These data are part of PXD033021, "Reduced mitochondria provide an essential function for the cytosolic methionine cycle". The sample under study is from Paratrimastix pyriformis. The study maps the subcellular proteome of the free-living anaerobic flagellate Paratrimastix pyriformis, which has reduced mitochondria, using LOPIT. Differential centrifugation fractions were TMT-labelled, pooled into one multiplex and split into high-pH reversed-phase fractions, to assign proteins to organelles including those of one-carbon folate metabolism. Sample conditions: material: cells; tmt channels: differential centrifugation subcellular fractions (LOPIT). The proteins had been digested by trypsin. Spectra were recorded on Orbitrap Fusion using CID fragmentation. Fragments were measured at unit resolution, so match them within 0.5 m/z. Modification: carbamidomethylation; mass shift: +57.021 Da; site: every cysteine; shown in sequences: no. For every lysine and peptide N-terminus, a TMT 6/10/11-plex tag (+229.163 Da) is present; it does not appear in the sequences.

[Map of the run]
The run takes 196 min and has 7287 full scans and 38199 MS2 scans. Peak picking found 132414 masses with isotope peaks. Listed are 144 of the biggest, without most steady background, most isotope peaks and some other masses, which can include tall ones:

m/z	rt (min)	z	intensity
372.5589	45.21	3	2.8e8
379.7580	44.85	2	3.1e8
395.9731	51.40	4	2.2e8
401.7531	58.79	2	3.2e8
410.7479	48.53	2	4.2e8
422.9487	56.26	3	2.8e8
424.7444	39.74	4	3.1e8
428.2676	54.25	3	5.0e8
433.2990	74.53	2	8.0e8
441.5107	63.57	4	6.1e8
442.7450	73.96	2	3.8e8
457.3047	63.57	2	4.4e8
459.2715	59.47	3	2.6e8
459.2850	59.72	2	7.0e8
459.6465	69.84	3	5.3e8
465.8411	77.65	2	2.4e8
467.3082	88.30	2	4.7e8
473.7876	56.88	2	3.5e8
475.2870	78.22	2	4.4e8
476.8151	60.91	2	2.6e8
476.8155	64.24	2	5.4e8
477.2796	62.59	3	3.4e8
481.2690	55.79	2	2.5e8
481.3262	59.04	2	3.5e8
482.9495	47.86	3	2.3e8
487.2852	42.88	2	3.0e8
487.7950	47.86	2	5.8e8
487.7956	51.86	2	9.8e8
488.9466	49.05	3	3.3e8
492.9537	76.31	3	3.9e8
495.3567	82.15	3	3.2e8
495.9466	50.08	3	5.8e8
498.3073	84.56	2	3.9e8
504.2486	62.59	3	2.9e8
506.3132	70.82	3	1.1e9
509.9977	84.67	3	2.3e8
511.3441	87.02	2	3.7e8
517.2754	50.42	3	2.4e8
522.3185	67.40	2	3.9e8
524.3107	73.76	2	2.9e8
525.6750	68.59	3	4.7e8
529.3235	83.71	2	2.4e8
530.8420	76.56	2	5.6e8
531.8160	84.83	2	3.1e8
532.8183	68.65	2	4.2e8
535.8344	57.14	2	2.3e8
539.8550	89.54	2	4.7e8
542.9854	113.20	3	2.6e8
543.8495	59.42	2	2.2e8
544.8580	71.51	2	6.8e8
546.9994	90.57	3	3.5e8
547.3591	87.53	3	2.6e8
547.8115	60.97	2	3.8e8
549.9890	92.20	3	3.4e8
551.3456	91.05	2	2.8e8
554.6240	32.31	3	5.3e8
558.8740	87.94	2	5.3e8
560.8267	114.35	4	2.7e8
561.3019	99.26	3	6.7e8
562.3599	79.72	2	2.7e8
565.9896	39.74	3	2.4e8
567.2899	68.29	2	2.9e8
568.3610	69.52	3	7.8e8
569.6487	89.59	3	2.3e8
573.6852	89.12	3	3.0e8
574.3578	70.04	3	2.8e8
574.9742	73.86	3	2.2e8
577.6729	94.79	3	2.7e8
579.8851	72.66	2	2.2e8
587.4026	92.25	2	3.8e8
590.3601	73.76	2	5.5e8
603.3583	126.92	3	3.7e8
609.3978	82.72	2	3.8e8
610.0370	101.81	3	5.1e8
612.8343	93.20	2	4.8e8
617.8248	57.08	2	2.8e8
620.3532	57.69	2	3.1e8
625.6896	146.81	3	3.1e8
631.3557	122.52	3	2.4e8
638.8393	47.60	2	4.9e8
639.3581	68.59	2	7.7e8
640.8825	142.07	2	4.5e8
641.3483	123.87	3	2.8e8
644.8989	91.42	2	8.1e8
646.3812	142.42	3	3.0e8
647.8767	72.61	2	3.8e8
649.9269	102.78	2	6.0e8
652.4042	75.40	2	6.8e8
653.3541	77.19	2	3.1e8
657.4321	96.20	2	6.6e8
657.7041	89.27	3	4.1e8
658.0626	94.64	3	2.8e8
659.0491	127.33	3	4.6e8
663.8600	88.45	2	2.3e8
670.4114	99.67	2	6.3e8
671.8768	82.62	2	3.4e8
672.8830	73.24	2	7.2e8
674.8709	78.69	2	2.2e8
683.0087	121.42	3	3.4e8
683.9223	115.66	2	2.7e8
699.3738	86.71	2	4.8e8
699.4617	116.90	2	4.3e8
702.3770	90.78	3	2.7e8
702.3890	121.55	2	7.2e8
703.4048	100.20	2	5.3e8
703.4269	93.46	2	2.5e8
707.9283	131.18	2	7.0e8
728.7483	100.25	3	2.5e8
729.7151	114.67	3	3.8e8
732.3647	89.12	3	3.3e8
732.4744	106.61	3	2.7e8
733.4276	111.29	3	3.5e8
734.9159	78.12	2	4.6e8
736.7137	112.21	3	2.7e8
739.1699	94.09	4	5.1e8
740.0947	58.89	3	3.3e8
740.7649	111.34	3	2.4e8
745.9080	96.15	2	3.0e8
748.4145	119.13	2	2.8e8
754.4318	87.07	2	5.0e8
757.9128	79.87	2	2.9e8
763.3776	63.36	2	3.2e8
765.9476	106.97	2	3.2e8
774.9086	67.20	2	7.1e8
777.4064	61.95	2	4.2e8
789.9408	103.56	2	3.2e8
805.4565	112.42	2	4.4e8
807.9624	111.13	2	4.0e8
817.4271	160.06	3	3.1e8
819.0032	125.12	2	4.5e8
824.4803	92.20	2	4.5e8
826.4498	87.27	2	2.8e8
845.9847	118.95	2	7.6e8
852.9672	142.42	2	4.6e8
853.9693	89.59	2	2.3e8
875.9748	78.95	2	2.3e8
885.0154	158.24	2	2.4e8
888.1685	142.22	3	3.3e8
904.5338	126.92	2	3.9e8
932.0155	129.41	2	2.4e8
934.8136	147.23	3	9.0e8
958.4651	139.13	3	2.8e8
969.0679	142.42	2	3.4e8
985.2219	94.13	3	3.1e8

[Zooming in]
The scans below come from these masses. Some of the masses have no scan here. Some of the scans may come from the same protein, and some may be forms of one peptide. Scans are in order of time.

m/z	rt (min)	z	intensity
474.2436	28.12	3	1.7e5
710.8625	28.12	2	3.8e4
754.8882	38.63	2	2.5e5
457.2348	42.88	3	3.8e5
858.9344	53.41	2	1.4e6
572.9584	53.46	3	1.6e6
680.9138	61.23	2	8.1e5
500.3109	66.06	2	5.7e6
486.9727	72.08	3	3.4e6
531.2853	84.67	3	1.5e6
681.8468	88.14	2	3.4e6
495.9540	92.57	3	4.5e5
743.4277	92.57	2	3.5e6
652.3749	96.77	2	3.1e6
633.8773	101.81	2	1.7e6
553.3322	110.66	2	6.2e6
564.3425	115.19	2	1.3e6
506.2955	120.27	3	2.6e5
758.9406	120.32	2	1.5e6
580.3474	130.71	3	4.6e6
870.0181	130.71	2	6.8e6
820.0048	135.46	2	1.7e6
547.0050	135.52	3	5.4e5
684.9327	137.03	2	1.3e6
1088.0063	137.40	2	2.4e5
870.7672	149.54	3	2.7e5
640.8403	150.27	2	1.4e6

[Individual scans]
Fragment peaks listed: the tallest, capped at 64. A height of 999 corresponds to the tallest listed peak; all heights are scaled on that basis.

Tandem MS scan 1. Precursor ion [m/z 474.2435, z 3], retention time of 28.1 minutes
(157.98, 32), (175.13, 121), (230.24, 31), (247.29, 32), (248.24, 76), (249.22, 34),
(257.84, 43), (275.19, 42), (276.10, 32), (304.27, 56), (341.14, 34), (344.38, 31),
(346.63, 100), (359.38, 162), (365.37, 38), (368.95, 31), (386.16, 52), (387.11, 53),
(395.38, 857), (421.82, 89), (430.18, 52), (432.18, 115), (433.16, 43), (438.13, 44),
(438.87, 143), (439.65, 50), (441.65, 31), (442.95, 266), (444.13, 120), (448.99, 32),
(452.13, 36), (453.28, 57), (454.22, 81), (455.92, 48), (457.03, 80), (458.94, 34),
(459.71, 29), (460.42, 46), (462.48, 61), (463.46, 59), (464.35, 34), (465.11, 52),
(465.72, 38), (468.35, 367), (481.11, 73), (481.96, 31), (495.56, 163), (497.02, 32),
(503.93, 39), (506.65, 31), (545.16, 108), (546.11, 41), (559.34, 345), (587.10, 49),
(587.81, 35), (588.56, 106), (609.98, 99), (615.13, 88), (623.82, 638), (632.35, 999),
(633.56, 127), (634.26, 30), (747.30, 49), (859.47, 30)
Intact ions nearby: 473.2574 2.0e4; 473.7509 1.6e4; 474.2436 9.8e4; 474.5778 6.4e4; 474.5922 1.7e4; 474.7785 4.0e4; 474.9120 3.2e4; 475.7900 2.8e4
Best hit: RQCDSLQER [0.99]
Protein: Uncharacterized protein (PAPYR_1427, A0ABQ8USX2)
Ions assigned: 632.35 y5 | 395.38 b4++ | 623.82 b8++ | 468.35 precursor-H2O+++ | 559.34 b7++ | 495.56 b6++ | 438.87 b5++ | 175.13 y1 | 432.18 y3 | 545.16 y4 | 454.22 y7++ | 304.27 y2 | 747.30 y6 | 433.16 y3 isotope | 546.11 y4 isotope

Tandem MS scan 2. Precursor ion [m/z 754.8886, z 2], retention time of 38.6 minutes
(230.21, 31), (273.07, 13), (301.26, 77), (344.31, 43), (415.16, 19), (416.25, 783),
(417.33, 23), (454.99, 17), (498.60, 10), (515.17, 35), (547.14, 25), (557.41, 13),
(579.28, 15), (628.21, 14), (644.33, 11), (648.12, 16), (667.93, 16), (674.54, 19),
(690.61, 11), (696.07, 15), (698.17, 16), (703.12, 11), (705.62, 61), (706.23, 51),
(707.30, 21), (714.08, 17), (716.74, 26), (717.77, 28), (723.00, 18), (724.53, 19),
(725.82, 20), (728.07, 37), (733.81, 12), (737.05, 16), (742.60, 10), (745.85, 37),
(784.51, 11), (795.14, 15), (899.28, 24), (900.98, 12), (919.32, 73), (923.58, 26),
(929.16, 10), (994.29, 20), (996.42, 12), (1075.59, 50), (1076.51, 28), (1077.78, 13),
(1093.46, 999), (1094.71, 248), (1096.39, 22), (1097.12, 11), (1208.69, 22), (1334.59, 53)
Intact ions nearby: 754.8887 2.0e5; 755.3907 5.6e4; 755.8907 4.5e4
Best hit: ADPPGQQAPQDR [0.90]
Protein: Uncharacterized protein (PAPYR_1910, A0ABQ8URL2)
Ions assigned: 1093.46 y10 | 416.25 b2 | 301.26 b1 | 1334.59 b11 | 1075.59 y10-H2O | 745.85 precursor-H2O++ | 515.17 y4 | 923.58 b7 | 547.14 y10++ | 899.28 y8 | 417.33 b2 isotope | 1208.69 y11

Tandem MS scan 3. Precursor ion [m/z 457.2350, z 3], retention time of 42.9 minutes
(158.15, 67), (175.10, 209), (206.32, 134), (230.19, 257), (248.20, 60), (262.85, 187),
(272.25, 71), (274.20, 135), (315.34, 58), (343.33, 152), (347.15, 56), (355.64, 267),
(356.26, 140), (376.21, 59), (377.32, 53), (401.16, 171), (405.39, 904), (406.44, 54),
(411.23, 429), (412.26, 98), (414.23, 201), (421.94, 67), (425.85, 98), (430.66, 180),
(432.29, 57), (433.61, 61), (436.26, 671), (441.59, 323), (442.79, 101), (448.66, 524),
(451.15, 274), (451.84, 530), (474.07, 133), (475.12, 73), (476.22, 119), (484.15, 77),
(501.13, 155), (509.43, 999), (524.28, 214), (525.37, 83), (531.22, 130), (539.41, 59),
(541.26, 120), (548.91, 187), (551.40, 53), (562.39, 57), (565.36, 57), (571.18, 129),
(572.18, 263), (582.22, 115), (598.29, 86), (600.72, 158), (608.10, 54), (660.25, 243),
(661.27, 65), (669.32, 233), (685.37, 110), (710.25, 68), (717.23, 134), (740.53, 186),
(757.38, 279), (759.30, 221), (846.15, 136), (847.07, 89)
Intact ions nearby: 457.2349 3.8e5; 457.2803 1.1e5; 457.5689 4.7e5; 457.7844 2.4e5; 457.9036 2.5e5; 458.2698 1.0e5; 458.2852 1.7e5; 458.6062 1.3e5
Best hit: EDGEGEIHVR [0.99]
Protein: Diatom spindle kinesin-1 (PAPYR_6491, A0ABQ8UHT0)
Ions assigned: 448.66 y8++ | 411.23 y3 | 355.64 y6++ | 660.25 b4 | 524.28 y4 | 175.10 y1 | 548.91 b8++ | 262.85 y4++ | 846.15 b6 | 274.20 y2 | 206.32 y3++ | 717.23 b5 | 474.07 b2 | 531.22 b3 | 412.26 y3 isotope | 847.07 b6 isotope | 598.29 b9++ | 525.37 y4 isotope | 710.25 y6 | 158.15 y1-NH3 | 661.27 b4 isotope

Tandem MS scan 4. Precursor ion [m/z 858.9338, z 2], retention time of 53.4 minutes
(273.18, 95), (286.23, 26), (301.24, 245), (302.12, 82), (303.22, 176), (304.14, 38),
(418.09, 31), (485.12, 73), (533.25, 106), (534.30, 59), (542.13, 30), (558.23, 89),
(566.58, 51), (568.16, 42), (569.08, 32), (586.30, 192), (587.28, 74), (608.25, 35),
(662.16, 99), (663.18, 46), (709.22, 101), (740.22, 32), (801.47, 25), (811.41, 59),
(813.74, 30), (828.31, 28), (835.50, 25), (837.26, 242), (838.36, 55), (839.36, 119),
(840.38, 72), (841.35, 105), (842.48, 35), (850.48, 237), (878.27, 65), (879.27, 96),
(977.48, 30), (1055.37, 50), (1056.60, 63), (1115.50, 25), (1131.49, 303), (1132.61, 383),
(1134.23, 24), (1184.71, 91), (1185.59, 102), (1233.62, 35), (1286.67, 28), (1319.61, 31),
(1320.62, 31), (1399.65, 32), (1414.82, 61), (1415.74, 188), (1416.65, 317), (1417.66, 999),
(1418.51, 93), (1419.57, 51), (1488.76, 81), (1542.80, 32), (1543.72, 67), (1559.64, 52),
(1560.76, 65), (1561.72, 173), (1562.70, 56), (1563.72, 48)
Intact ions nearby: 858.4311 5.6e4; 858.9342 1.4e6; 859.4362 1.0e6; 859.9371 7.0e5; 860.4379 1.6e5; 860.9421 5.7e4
Best hit: APSTPGVSEETEQR [0.99]
Protein: Uncharacterized protein (PAPYR_1910, A0ABQ8URL2)
Ions assigned: 1416.65 y13 | 1131.49 y10 | 301.24 b1 | 586.30 b4 | 303.22 y2 | 839.36 b7 | 533.25 y4 | 709.22 y13++ | 662.16 y5 | 273.18 a1 | 1184.71 b10 | 558.23 a4 | 587.28 b4 isotope | 485.12 b3 | 840.38 b7 isotope | 878.27 y7 | 1414.82 b12 | 811.41 a7 | 1055.37 b9 | 663.18 y5 isotope | 568.16 b4-H2O | 1542.80 b13 | 740.22 b6 | 1399.65 y13-NH3 | 1320.62 y12 isotope | 1319.61 y12 | 977.48 y8 | 286.23 y2-NH3

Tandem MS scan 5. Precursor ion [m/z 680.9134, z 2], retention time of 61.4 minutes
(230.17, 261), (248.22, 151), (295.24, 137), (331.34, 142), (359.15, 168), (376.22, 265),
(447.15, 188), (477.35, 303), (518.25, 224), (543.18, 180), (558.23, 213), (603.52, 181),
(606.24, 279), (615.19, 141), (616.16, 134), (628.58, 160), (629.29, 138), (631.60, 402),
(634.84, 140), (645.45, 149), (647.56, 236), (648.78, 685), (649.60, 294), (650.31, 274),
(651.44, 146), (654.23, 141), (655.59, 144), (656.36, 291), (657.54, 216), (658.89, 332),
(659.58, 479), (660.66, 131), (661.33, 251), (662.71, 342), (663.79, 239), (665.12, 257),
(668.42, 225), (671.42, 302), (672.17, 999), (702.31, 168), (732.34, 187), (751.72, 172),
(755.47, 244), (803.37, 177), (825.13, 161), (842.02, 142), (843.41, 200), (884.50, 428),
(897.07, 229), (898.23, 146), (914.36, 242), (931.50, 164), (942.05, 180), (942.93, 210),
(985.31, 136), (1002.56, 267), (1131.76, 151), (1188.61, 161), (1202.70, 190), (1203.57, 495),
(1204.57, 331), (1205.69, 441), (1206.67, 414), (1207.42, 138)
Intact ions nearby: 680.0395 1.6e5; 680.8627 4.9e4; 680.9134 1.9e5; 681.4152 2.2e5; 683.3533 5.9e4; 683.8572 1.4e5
Best hit: EAQATLAAK [0.99]
Protein: Polyadenylate-binding protein (PAPYR_1702, A0ABQ8US90)
Ions assigned: 672.17 precursor-H2O++ | 631.60 y4 | 1002.56 y8 | 376.22 y1 | 914.36 b7 | 518.25 y3 | 558.23 b3 | 843.41 b6 | 447.15 y2 | 732.34 y5 | 803.37 y6 | 359.15 b1 | 931.50 y7 | 331.34 a1 | 629.29 b4 | 985.31 b8

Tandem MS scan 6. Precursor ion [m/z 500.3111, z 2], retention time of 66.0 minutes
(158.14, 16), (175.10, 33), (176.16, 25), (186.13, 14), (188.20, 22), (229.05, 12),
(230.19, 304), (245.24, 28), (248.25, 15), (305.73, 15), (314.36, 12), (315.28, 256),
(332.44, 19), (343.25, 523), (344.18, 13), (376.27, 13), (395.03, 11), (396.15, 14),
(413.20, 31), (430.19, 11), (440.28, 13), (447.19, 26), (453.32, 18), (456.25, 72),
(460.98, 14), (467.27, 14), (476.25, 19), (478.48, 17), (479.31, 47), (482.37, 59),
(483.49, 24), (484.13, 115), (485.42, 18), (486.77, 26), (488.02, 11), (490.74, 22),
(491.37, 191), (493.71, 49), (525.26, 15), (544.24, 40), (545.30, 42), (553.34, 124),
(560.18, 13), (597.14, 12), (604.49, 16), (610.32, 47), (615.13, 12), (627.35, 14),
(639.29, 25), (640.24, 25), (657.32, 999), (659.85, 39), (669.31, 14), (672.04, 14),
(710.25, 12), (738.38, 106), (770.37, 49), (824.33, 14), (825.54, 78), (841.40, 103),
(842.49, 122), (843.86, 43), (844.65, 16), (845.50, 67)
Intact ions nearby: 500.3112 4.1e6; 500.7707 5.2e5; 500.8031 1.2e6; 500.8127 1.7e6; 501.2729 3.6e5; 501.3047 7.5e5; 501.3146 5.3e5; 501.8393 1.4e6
Best hit: LPLGQSR [0.90]
Protein: Dolichyl-phosphate beta-glucosyltransferase (PAPYR_7761, A0ABQ8UEY8)
Ions assigned: 657.32 y6 | 343.25 b1 | 315.28 a1 | 491.37 precursor-H2O++ | 553.34 b3 | 738.38 b5 | 825.54 b6 | 610.32 b4 | 175.10 y1 | 447.19 y4 | 640.24 y6-NH3 | 639.29 y6-H2O

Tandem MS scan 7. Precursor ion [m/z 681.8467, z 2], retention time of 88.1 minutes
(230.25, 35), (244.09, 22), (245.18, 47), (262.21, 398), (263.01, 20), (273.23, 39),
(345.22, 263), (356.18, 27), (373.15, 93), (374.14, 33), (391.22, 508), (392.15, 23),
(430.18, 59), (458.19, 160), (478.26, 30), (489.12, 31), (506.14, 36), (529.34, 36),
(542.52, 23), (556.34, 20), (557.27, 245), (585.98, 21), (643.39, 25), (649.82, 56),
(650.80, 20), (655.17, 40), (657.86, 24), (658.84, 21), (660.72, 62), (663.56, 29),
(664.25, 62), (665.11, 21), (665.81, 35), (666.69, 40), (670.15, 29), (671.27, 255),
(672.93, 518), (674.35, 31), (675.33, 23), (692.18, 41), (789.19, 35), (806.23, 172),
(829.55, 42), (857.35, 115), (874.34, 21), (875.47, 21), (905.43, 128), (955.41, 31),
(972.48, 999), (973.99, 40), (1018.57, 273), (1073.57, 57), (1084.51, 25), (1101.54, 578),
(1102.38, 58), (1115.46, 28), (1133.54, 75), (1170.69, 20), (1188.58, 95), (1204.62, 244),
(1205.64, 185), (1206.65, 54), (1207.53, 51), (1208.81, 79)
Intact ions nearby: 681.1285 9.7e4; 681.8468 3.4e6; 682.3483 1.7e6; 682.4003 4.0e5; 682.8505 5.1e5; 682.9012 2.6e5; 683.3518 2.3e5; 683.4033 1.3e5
Best hit: DLVNWDESR [0.99]
Protein: Uncharacterized protein (PAPYR_1427, A0ABQ8USX2)
Ions assigned: 972.48 b6 | 1101.54 b7 | 672.93 precursor-H2O++ | 391.22 y3 | 262.21 y2 | 1018.57 y8 | 345.22 b1 | 671.27 b4 | 557.27 b3 | 806.23 y6 | 458.19 b2 | 905.43 y7 | 857.35 b5 | 1188.58 b8 | 373.15 y3-H2O | 430.18 a2 | 1102.38 b7 isotope | 1073.57 a7 | 692.18 y5 | 529.34 a3 | 506.14 y4 | 674.35 y5-H2O | 955.41 b6-NH3 | 489.12 y4-NH3 | 1084.51 b7-NH3 | 643.39 a4 | 392.15 y3 isotope | 244.09 y2-H2O | 1170.69 b8-H2O

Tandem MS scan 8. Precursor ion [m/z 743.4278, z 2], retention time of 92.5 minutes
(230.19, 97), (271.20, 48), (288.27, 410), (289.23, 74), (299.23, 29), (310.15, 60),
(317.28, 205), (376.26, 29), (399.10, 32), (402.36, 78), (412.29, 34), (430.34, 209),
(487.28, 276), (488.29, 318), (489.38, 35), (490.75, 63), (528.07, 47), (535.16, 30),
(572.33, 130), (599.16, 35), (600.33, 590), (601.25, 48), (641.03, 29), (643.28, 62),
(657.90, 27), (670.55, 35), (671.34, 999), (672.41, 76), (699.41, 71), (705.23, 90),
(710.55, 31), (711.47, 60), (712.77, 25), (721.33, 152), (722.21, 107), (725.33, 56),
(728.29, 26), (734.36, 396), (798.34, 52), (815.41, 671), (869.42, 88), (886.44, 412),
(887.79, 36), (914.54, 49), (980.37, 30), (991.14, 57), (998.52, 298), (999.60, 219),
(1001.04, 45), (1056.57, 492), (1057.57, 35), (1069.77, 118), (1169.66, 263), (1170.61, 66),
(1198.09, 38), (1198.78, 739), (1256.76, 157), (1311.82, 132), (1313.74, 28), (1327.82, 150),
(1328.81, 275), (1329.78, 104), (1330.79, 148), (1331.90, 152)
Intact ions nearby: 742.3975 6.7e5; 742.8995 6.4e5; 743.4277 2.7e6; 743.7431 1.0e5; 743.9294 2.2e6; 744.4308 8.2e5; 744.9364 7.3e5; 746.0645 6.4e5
Best hit: SLGLAPTEAELR [0.99]
Protein: Calmodulin-related protein (PAPYR_9594, A0ABQ8UCR8)
Ions assigned: 671.34 b5 | 1198.78 b10 | 815.41 y7 | 600.33 b4 | 1056.57 y10 | 886.44 y8 | 288.27 y2 | 734.36 precursor-H2O++ | 488.29 y4 | 998.52 b8 | 487.28 b3 | 1169.66 y11 | 430.34 b2 | 317.28 b1 | 1311.82 b11 | 572.33 a4 | 1069.77 b9 | 869.42 b7 or y8-NH3 | 402.36 a2 | 672.41 b5 isotope | 798.34 y7-NH3 | 601.25 b4 isotope | 271.20 y2-NH3 | 489.38 y4 isotope | 1057.57 y10 isotope | 412.29 b2-H2O

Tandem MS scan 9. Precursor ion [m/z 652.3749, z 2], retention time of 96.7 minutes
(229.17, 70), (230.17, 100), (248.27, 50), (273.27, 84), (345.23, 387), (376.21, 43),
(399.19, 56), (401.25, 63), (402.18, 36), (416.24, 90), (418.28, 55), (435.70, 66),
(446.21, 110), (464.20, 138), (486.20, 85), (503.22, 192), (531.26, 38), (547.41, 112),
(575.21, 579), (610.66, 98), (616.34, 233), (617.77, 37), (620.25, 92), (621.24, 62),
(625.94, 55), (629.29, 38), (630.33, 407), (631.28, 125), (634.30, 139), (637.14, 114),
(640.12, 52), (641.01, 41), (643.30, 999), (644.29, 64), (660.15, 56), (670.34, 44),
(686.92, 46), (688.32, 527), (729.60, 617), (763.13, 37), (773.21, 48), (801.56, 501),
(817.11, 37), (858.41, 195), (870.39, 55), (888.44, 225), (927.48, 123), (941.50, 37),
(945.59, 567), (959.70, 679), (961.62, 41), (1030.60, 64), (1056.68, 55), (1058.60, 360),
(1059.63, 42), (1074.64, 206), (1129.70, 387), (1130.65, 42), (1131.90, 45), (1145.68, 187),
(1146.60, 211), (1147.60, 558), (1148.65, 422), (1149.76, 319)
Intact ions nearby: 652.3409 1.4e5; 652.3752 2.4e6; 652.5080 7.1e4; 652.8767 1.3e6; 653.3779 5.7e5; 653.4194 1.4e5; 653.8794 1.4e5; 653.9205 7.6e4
Best hit: DTELLSGLAR [0.99]
Protein: Uncharacterized protein (PAPYR_1910, A0ABQ8URL2)
Ions assigned: 643.30 precursor-H2O++ | 959.70 y9 | 729.60 y7 | 575.21 b3 | 945.59 b7 | 688.32 b4 | 801.56 b5 | 1129.70 b9 | 345.23 b1 | 1058.60 b8 | 616.34 y6 | 888.44 b6 | 858.41 y8 | 503.22 y5 | 927.48 b7-H2O | 547.41 a3 | 446.21 b2 | 416.24 y4 | 486.20 y5-NH3 | 229.17 y2-NH3 | 1030.60 a8 | 399.19 y4-NH3 | 870.39 b6-H2O | 418.28 a2 | 670.34 b4-H2O | 1059.63 b8 isotope | 1130.65 b9 isotope | 941.50 y9-H2O

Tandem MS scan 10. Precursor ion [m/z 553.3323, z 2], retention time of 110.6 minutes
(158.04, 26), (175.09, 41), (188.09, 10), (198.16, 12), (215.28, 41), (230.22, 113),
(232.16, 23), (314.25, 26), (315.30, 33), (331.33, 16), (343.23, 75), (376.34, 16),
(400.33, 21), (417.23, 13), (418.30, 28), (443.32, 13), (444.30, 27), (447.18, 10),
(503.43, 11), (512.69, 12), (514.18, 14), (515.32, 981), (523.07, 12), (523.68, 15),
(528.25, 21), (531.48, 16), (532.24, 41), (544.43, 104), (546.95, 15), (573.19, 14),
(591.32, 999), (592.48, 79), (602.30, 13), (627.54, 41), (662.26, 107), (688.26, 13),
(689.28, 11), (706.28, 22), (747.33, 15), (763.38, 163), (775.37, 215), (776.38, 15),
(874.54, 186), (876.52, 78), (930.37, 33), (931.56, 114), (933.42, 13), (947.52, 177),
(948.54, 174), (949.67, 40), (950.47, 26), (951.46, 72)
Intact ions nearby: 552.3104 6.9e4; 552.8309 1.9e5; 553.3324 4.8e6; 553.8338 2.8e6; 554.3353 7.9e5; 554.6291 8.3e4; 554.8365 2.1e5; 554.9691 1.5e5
Best hit: LGDFLVGR [0.99]
Protein: Uncharacterized protein (PAPYR_1427, A0ABQ8USX2)
Ions assigned: 591.32 y5 | 515.32 b3 | 775.37 b5 | 874.54 b6 | 763.38 y7 | 931.56 b7 | 662.26 b4 | 544.43 precursor-H2O++ | 592.48 y5 isotope | 343.23 b1 | 175.09 y1 | 315.30 a1 | 444.30 y4 | 314.25 y3-NH3 | 158.04 y1-NH3 | 232.16 y2 | 706.28 y6 | 400.33 b2 | 776.38 b5 isotope

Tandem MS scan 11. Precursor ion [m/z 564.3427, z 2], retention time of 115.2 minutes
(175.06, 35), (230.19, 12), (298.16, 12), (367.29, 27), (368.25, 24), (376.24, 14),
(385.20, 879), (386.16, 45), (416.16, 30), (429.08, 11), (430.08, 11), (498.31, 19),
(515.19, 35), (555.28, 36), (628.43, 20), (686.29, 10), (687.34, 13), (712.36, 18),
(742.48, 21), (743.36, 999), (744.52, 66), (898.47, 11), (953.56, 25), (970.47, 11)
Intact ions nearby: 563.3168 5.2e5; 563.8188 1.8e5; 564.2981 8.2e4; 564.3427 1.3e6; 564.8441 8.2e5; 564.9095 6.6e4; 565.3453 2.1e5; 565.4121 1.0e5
Best hit: WVIDPLR [0.85] / anything else [0.15]
Protein: Uncharacterized protein (PAPYR_6470, A0ABQ8UKE6)
Ions assigned: 743.36 b4 | 385.20 y3 | 744.52 b4 isotope | 386.16 y3 isotope | 555.28 precursor-H2O++ | 515.19 b2 | 175.06 y1 | 416.16 b1 | 367.29 y3-H2O | 953.56 b6 | 628.43 b3

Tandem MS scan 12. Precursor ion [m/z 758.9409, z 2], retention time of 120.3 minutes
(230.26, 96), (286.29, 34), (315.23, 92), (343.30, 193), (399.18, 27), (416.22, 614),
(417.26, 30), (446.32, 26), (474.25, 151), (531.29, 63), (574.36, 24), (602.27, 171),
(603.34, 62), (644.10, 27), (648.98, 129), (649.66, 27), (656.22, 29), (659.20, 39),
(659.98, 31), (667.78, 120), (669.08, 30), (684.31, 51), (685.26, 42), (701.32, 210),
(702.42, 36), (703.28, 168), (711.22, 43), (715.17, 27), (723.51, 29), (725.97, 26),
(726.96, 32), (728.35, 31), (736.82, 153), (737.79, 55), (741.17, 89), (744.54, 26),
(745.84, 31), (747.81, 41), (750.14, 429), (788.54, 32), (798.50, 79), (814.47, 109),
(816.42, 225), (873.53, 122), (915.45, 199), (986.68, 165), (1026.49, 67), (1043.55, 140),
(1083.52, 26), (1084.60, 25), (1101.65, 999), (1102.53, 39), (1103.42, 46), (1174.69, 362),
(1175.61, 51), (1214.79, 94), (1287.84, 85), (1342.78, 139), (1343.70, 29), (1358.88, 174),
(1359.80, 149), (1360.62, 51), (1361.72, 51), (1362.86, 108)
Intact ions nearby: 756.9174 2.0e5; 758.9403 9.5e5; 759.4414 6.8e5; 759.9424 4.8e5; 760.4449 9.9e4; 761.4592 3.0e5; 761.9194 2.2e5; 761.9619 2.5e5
Best hit: LMQTIGLDLQR [0.99]
Protein: Uncharacterized protein (PAPYR_6470, A0ABQ8UKE6)
Ions assigned: 1101.65 b8 | 416.22 y3 | 750.14 precursor-H2O++ | 1174.69 y10 | 816.42 b5 | 701.32 y6 | 915.45 y8 | 343.30 b1 | 602.27 b3 | 703.28 b4 | 986.68 b7 | 474.25 b2 | 1043.55 y9 | 1342.78 b10 | 873.53 b6 | 814.47 y7 | 1214.79 b9 | 315.23 a1 | 798.50 b5-H2O | 1026.49 y9-NH3 | 531.29 y4 | 603.34 b3 isotope | 684.31 y6-NH3 | 1175.61 y10 isotope | 1102.53 b8 isotope | 702.42 y6 isotope | 788.54 a5 | 417.26 y3 isotope | 1343.70 b10 isotope | 1083.52 b8-H2O | 446.32 a2 | 574.36 a3

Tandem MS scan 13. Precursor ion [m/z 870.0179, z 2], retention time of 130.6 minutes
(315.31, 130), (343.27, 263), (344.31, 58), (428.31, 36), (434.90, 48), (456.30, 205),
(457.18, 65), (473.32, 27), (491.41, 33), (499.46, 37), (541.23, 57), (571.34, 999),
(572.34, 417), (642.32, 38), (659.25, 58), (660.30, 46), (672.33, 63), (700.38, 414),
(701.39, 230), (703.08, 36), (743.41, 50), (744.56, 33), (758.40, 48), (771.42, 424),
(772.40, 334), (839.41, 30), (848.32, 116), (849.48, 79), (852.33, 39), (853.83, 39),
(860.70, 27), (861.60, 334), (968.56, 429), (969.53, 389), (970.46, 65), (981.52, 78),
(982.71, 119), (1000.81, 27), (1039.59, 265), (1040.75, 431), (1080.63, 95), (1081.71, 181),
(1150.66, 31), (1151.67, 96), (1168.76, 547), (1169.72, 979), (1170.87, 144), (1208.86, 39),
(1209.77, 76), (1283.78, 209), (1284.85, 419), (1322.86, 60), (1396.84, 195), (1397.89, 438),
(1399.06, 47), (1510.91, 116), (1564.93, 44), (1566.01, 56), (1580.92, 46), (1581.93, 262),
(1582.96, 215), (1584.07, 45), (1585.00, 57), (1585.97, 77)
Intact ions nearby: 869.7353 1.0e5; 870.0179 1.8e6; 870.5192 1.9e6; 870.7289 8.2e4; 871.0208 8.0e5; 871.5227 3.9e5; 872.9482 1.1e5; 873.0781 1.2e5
Best hit: LIDEAPLVQLTAAR [0.99]
Protein: Uncharacterized protein (PAPYR_1427, A0ABQ8USX2)
Ions assigned: 571.34 b3 | 1168.76 y11 | 968.56 y9 | 771.42 b5 | 572.34 b3 isotope | 700.38 b4 | 1039.59 y10 | 343.27 b1 | 701.39 b4 isotope | 1283.78 y12 | 456.30 b2 | 1396.84 y13 | 315.31 a1 | 1151.67 y11-NH3 | 1080.63 b8 | 981.52 b7 | 457.18 b2 isotope | 672.33 a4 | 659.25 y6 | 743.41 a5 | 758.40 y7 | 1564.93 b13 | 428.31 a2 | 1150.66 y11-H2O

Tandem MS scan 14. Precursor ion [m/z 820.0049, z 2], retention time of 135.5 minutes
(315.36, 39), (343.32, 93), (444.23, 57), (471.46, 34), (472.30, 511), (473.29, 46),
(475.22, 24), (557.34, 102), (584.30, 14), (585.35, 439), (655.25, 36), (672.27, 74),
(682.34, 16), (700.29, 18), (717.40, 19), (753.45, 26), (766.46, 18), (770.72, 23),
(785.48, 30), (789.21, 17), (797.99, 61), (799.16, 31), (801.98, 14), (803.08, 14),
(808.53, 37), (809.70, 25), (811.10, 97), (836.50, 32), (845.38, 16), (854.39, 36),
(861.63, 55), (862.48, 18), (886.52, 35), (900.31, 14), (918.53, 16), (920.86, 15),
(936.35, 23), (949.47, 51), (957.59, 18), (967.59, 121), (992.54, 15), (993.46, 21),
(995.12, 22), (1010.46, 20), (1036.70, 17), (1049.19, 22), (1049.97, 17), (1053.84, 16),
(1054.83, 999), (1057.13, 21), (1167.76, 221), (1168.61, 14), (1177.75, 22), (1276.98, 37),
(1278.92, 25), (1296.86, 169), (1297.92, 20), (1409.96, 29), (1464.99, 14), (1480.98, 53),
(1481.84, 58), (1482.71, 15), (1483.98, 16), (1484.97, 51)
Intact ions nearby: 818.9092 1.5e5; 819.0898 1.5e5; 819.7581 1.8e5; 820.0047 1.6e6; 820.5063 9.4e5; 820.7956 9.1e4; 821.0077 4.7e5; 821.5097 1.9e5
Best hit: IEIPATLPLVSTR [0.99]
Protein: Uncharacterized protein (PAPYR_6470, A0ABQ8UKE6)
Ions assigned: 1054.83 y10 | 472.30 b2 | 585.35 b3 | 1167.76 y11 | 1296.86 y12 | 967.59 b7 | 557.34 a3 or y5-H2O | 811.10 precursor-H2O++ | 343.32 b1 | 672.27 y6 | 949.47 b7-H2O | 473.29 b2 isotope | 315.36 a1 | 1276.98 b10 | 854.39 b6 | 655.25 y6-NH3 | 886.52 y8 | 836.50 b6-H2O | 785.48 y7 | 753.45 b5 | 1278.92 y12-H2O | 1177.75 b9 | 1297.92 y12 isotope | 1168.61 y11 isotope

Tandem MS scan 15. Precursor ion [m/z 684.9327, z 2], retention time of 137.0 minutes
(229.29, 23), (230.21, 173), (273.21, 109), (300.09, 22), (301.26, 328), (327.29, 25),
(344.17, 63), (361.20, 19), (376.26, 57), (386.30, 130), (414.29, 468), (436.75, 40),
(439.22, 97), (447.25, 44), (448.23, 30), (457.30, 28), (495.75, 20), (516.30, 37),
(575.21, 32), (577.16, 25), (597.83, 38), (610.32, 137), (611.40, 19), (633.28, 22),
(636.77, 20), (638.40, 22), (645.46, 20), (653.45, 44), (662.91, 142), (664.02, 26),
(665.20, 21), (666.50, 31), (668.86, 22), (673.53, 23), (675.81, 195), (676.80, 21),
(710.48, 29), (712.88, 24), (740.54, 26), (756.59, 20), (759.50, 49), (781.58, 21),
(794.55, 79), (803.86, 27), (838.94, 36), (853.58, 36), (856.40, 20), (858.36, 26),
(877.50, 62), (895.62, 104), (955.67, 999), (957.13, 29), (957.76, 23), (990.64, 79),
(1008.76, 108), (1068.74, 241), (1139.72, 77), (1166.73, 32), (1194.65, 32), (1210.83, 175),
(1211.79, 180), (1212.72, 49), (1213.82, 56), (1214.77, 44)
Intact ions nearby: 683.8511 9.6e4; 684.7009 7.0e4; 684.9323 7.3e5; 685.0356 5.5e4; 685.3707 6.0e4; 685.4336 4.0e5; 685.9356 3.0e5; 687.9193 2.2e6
Best hit: ALPVALTLWR [0.99]
Protein: Uncharacterized protein (PAPYR_1427, A0ABQ8USX2)
Ions assigned: 955.67 y8 | 414.29 b2 | 301.26 b1 | 1068.74 y9 | 675.81 precursor-H2O++ | 610.32 b4 | 386.30 a2 | 273.21 a1 | 1008.76 b8 | 895.62 b7 | 794.55 b6 | 990.64 b8-H2O | 344.17 y2-NH3 | 759.50 y6 | 653.45 a5 | 1194.65 b9 | 457.30 y3-NH3 | 361.20 y2 | 611.40 b4 isotope

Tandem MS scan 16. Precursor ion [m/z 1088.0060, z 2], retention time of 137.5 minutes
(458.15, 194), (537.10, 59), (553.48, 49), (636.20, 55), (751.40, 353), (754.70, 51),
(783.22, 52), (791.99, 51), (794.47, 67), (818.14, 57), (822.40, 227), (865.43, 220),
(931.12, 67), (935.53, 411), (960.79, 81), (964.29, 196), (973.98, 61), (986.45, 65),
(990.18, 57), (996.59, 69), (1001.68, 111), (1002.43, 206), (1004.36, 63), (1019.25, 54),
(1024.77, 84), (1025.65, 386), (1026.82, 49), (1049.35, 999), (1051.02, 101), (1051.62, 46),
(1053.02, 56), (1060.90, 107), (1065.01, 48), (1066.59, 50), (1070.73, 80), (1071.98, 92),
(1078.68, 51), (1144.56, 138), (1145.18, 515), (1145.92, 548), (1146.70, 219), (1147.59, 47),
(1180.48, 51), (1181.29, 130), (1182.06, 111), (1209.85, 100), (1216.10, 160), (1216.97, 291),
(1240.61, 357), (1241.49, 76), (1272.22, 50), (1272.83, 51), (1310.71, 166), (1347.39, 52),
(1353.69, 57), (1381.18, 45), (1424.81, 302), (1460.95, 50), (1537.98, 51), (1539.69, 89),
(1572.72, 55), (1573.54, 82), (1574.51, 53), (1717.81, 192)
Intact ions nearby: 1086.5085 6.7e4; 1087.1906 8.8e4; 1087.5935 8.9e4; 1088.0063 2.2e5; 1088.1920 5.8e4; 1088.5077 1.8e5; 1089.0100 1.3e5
Best hit: FCVDAIPYDEYDWPR [0.99]
Protein: Uncharacterized protein (PAPYR_10728, A0ABQ8U5B0)
Ions assigned: 935.53 b6 | 1240.61 y9 | 751.40 b4 | 1424.81 y11 | 822.40 b5 | 865.43 y6 | 458.15 y3 | 1717.81 b12 | 1310.71 b9 | 1539.69 y12 | 1241.49 y9 isotope | 794.47 a5 | 1353.69 y10

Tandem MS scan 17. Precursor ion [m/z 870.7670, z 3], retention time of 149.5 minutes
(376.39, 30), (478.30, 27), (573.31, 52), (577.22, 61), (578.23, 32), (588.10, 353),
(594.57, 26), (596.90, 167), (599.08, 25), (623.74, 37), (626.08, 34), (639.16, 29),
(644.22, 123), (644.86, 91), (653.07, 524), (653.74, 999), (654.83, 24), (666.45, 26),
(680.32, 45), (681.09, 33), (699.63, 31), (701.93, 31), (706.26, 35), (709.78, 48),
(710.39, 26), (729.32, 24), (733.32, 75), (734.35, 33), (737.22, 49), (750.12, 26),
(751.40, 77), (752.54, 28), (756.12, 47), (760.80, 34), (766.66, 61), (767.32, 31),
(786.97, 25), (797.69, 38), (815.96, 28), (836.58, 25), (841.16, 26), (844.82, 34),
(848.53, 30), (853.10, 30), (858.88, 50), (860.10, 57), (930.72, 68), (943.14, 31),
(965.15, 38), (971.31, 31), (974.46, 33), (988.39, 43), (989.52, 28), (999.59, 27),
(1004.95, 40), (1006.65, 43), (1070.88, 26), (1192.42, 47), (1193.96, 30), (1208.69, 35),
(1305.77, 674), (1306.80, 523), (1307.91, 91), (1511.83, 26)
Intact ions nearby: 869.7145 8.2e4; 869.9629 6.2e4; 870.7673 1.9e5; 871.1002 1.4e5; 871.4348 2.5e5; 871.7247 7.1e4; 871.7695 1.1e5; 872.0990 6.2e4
Best hit: TFVSSPGTWLPPGWAASSFDDR [0.99]
Protein: Uncharacterized protein (PAPYR_6470, A0ABQ8UKE6)
Ions assigned: 653.74 y12++ | 1305.77 b10 | 1306.80 b10 isotope | 596.90 b9++ | 644.22 y12-H2O++ | 751.40 b5 | 930.72 y17++ | 1006.65 b8 | 1208.69 y11 | 943.14 b16++ | 848.53 b6 | 639.16 y5 | 752.54 b5 isotope | 478.30 b2

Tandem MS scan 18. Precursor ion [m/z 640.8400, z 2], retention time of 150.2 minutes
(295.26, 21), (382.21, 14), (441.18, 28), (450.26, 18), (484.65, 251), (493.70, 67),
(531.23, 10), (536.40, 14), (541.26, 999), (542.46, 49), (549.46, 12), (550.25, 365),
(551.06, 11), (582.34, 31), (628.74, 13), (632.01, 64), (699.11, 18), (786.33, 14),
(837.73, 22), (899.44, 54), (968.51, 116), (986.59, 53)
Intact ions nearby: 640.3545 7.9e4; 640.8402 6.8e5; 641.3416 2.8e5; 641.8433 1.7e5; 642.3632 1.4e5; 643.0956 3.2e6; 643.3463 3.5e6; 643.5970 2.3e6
Best hit: WDPASLSIY [0.90]
Protein: Uncharacterized protein (PAPYR_1427, A0ABQ8USX2)
Ions assigned: 968.51 b7-H2O | 632.01 precursor-H2O++ | 899.44 b6 | 986.59 b7 | 582.34 y5 | 295.26 y2 | 382.21 y3 | 786.33 b5

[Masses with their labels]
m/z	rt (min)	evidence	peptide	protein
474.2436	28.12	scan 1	RQCDSLQER	Uncharacterized protein (A0ABQ8USX2)
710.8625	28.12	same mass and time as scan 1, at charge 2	RQCDSLQER	Uncharacterized protein (A0ABQ8USX2)
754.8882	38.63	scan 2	ADPPGQQAPQDR	Uncharacterized protein (A0ABQ8URL2)
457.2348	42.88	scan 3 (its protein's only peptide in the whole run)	EDGEGEIHVR	Diatom spindle kinesin-1 (A0ABQ8UHT0) (rests on one peptide)
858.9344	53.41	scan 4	APSTPGVSEETEQR	Uncharacterized protein (A0ABQ8URL2)
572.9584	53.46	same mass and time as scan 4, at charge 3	APSTPGVSEETEQR	Uncharacterized protein (A0ABQ8URL2)
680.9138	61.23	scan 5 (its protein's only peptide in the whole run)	EAQATLAAK	Polyadenylate-binding protein (A0ABQ8US90) (rests on one peptide)
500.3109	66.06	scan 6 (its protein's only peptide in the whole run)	LPLGQSR	Dolichyl-phosphate beta-glucosyltransferase (A0ABQ8UEY8) (rests on one peptide)
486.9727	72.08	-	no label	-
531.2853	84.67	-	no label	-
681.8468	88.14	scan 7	DLVNWDESR	Uncharacterized protein (A0ABQ8USX2)
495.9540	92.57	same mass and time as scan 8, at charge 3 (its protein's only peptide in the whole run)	SLGLAPTEAELR	Calmodulin-related protein (A0ABQ8UCR8) (rests on one peptide)
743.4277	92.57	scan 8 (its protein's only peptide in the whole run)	SLGLAPTEAELR	Calmodulin-related protein (A0ABQ8UCR8) (rests on one peptide)
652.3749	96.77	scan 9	DTELLSGLAR	Uncharacterized protein (A0ABQ8URL2)
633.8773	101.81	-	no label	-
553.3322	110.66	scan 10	LGDFLVGR	Uncharacterized protein (A0ABQ8USX2)
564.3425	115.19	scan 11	WVIDPLR	Uncharacterized protein (A0ABQ8UKE6)
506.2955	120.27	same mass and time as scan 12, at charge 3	LMQTIGLDLQR	Uncharacterized protein (A0ABQ8UKE6)
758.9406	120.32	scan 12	LMQTIGLDLQR	Uncharacterized protein (A0ABQ8UKE6)
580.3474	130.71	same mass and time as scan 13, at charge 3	LIDEAPLVQLTAAR	Uncharacterized protein (A0ABQ8USX2)
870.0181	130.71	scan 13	LIDEAPLVQLTAAR	Uncharacterized protein (A0ABQ8USX2)
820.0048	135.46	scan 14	IEIPATLPLVSTR	Uncharacterized protein (A0ABQ8UKE6)
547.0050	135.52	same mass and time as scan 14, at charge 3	IEIPATLPLVSTR	Uncharacterized protein (A0ABQ8UKE6)
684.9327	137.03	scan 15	ALPVALTLWR	Uncharacterized protein (A0ABQ8USX2)
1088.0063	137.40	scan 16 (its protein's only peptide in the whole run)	FCVDAIPYDEYDWPR	Uncharacterized protein (A0ABQ8U5B0) (rests on one peptide)
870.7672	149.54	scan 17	TFVSSPGTWLPPGWAASSFDDR	Uncharacterized protein (A0ABQ8UKE6)
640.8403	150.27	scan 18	WDPASLSIY	Uncharacterized protein (A0ABQ8USX2)

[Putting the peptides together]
- Scans 1, 7, 10, 13, 15 and 18: 6 peptides of Uncharacterized protein (PAPYR_1427, A0ABQ8USX2). These scans cover residues 209-216, 254-263, 315-323, 498-511, 786-794 and 1116-1124 of its 1196 residues.
- Scans 2, 4 and 9: 3 peptides of Uncharacterized protein (PAPYR_1910, A0ABQ8URL2). These scans cover residues 160-169, 184-195 and 208-221 of its 266 residues.
- Scans 11, 12, 14 and 17: 4 peptides of Uncharacterized protein (PAPYR_6470, A0ABQ8UKE6). These scans cover residues 247-268, 1032-1042, 1145-1151 and 1259-1271 of its 1596 residues.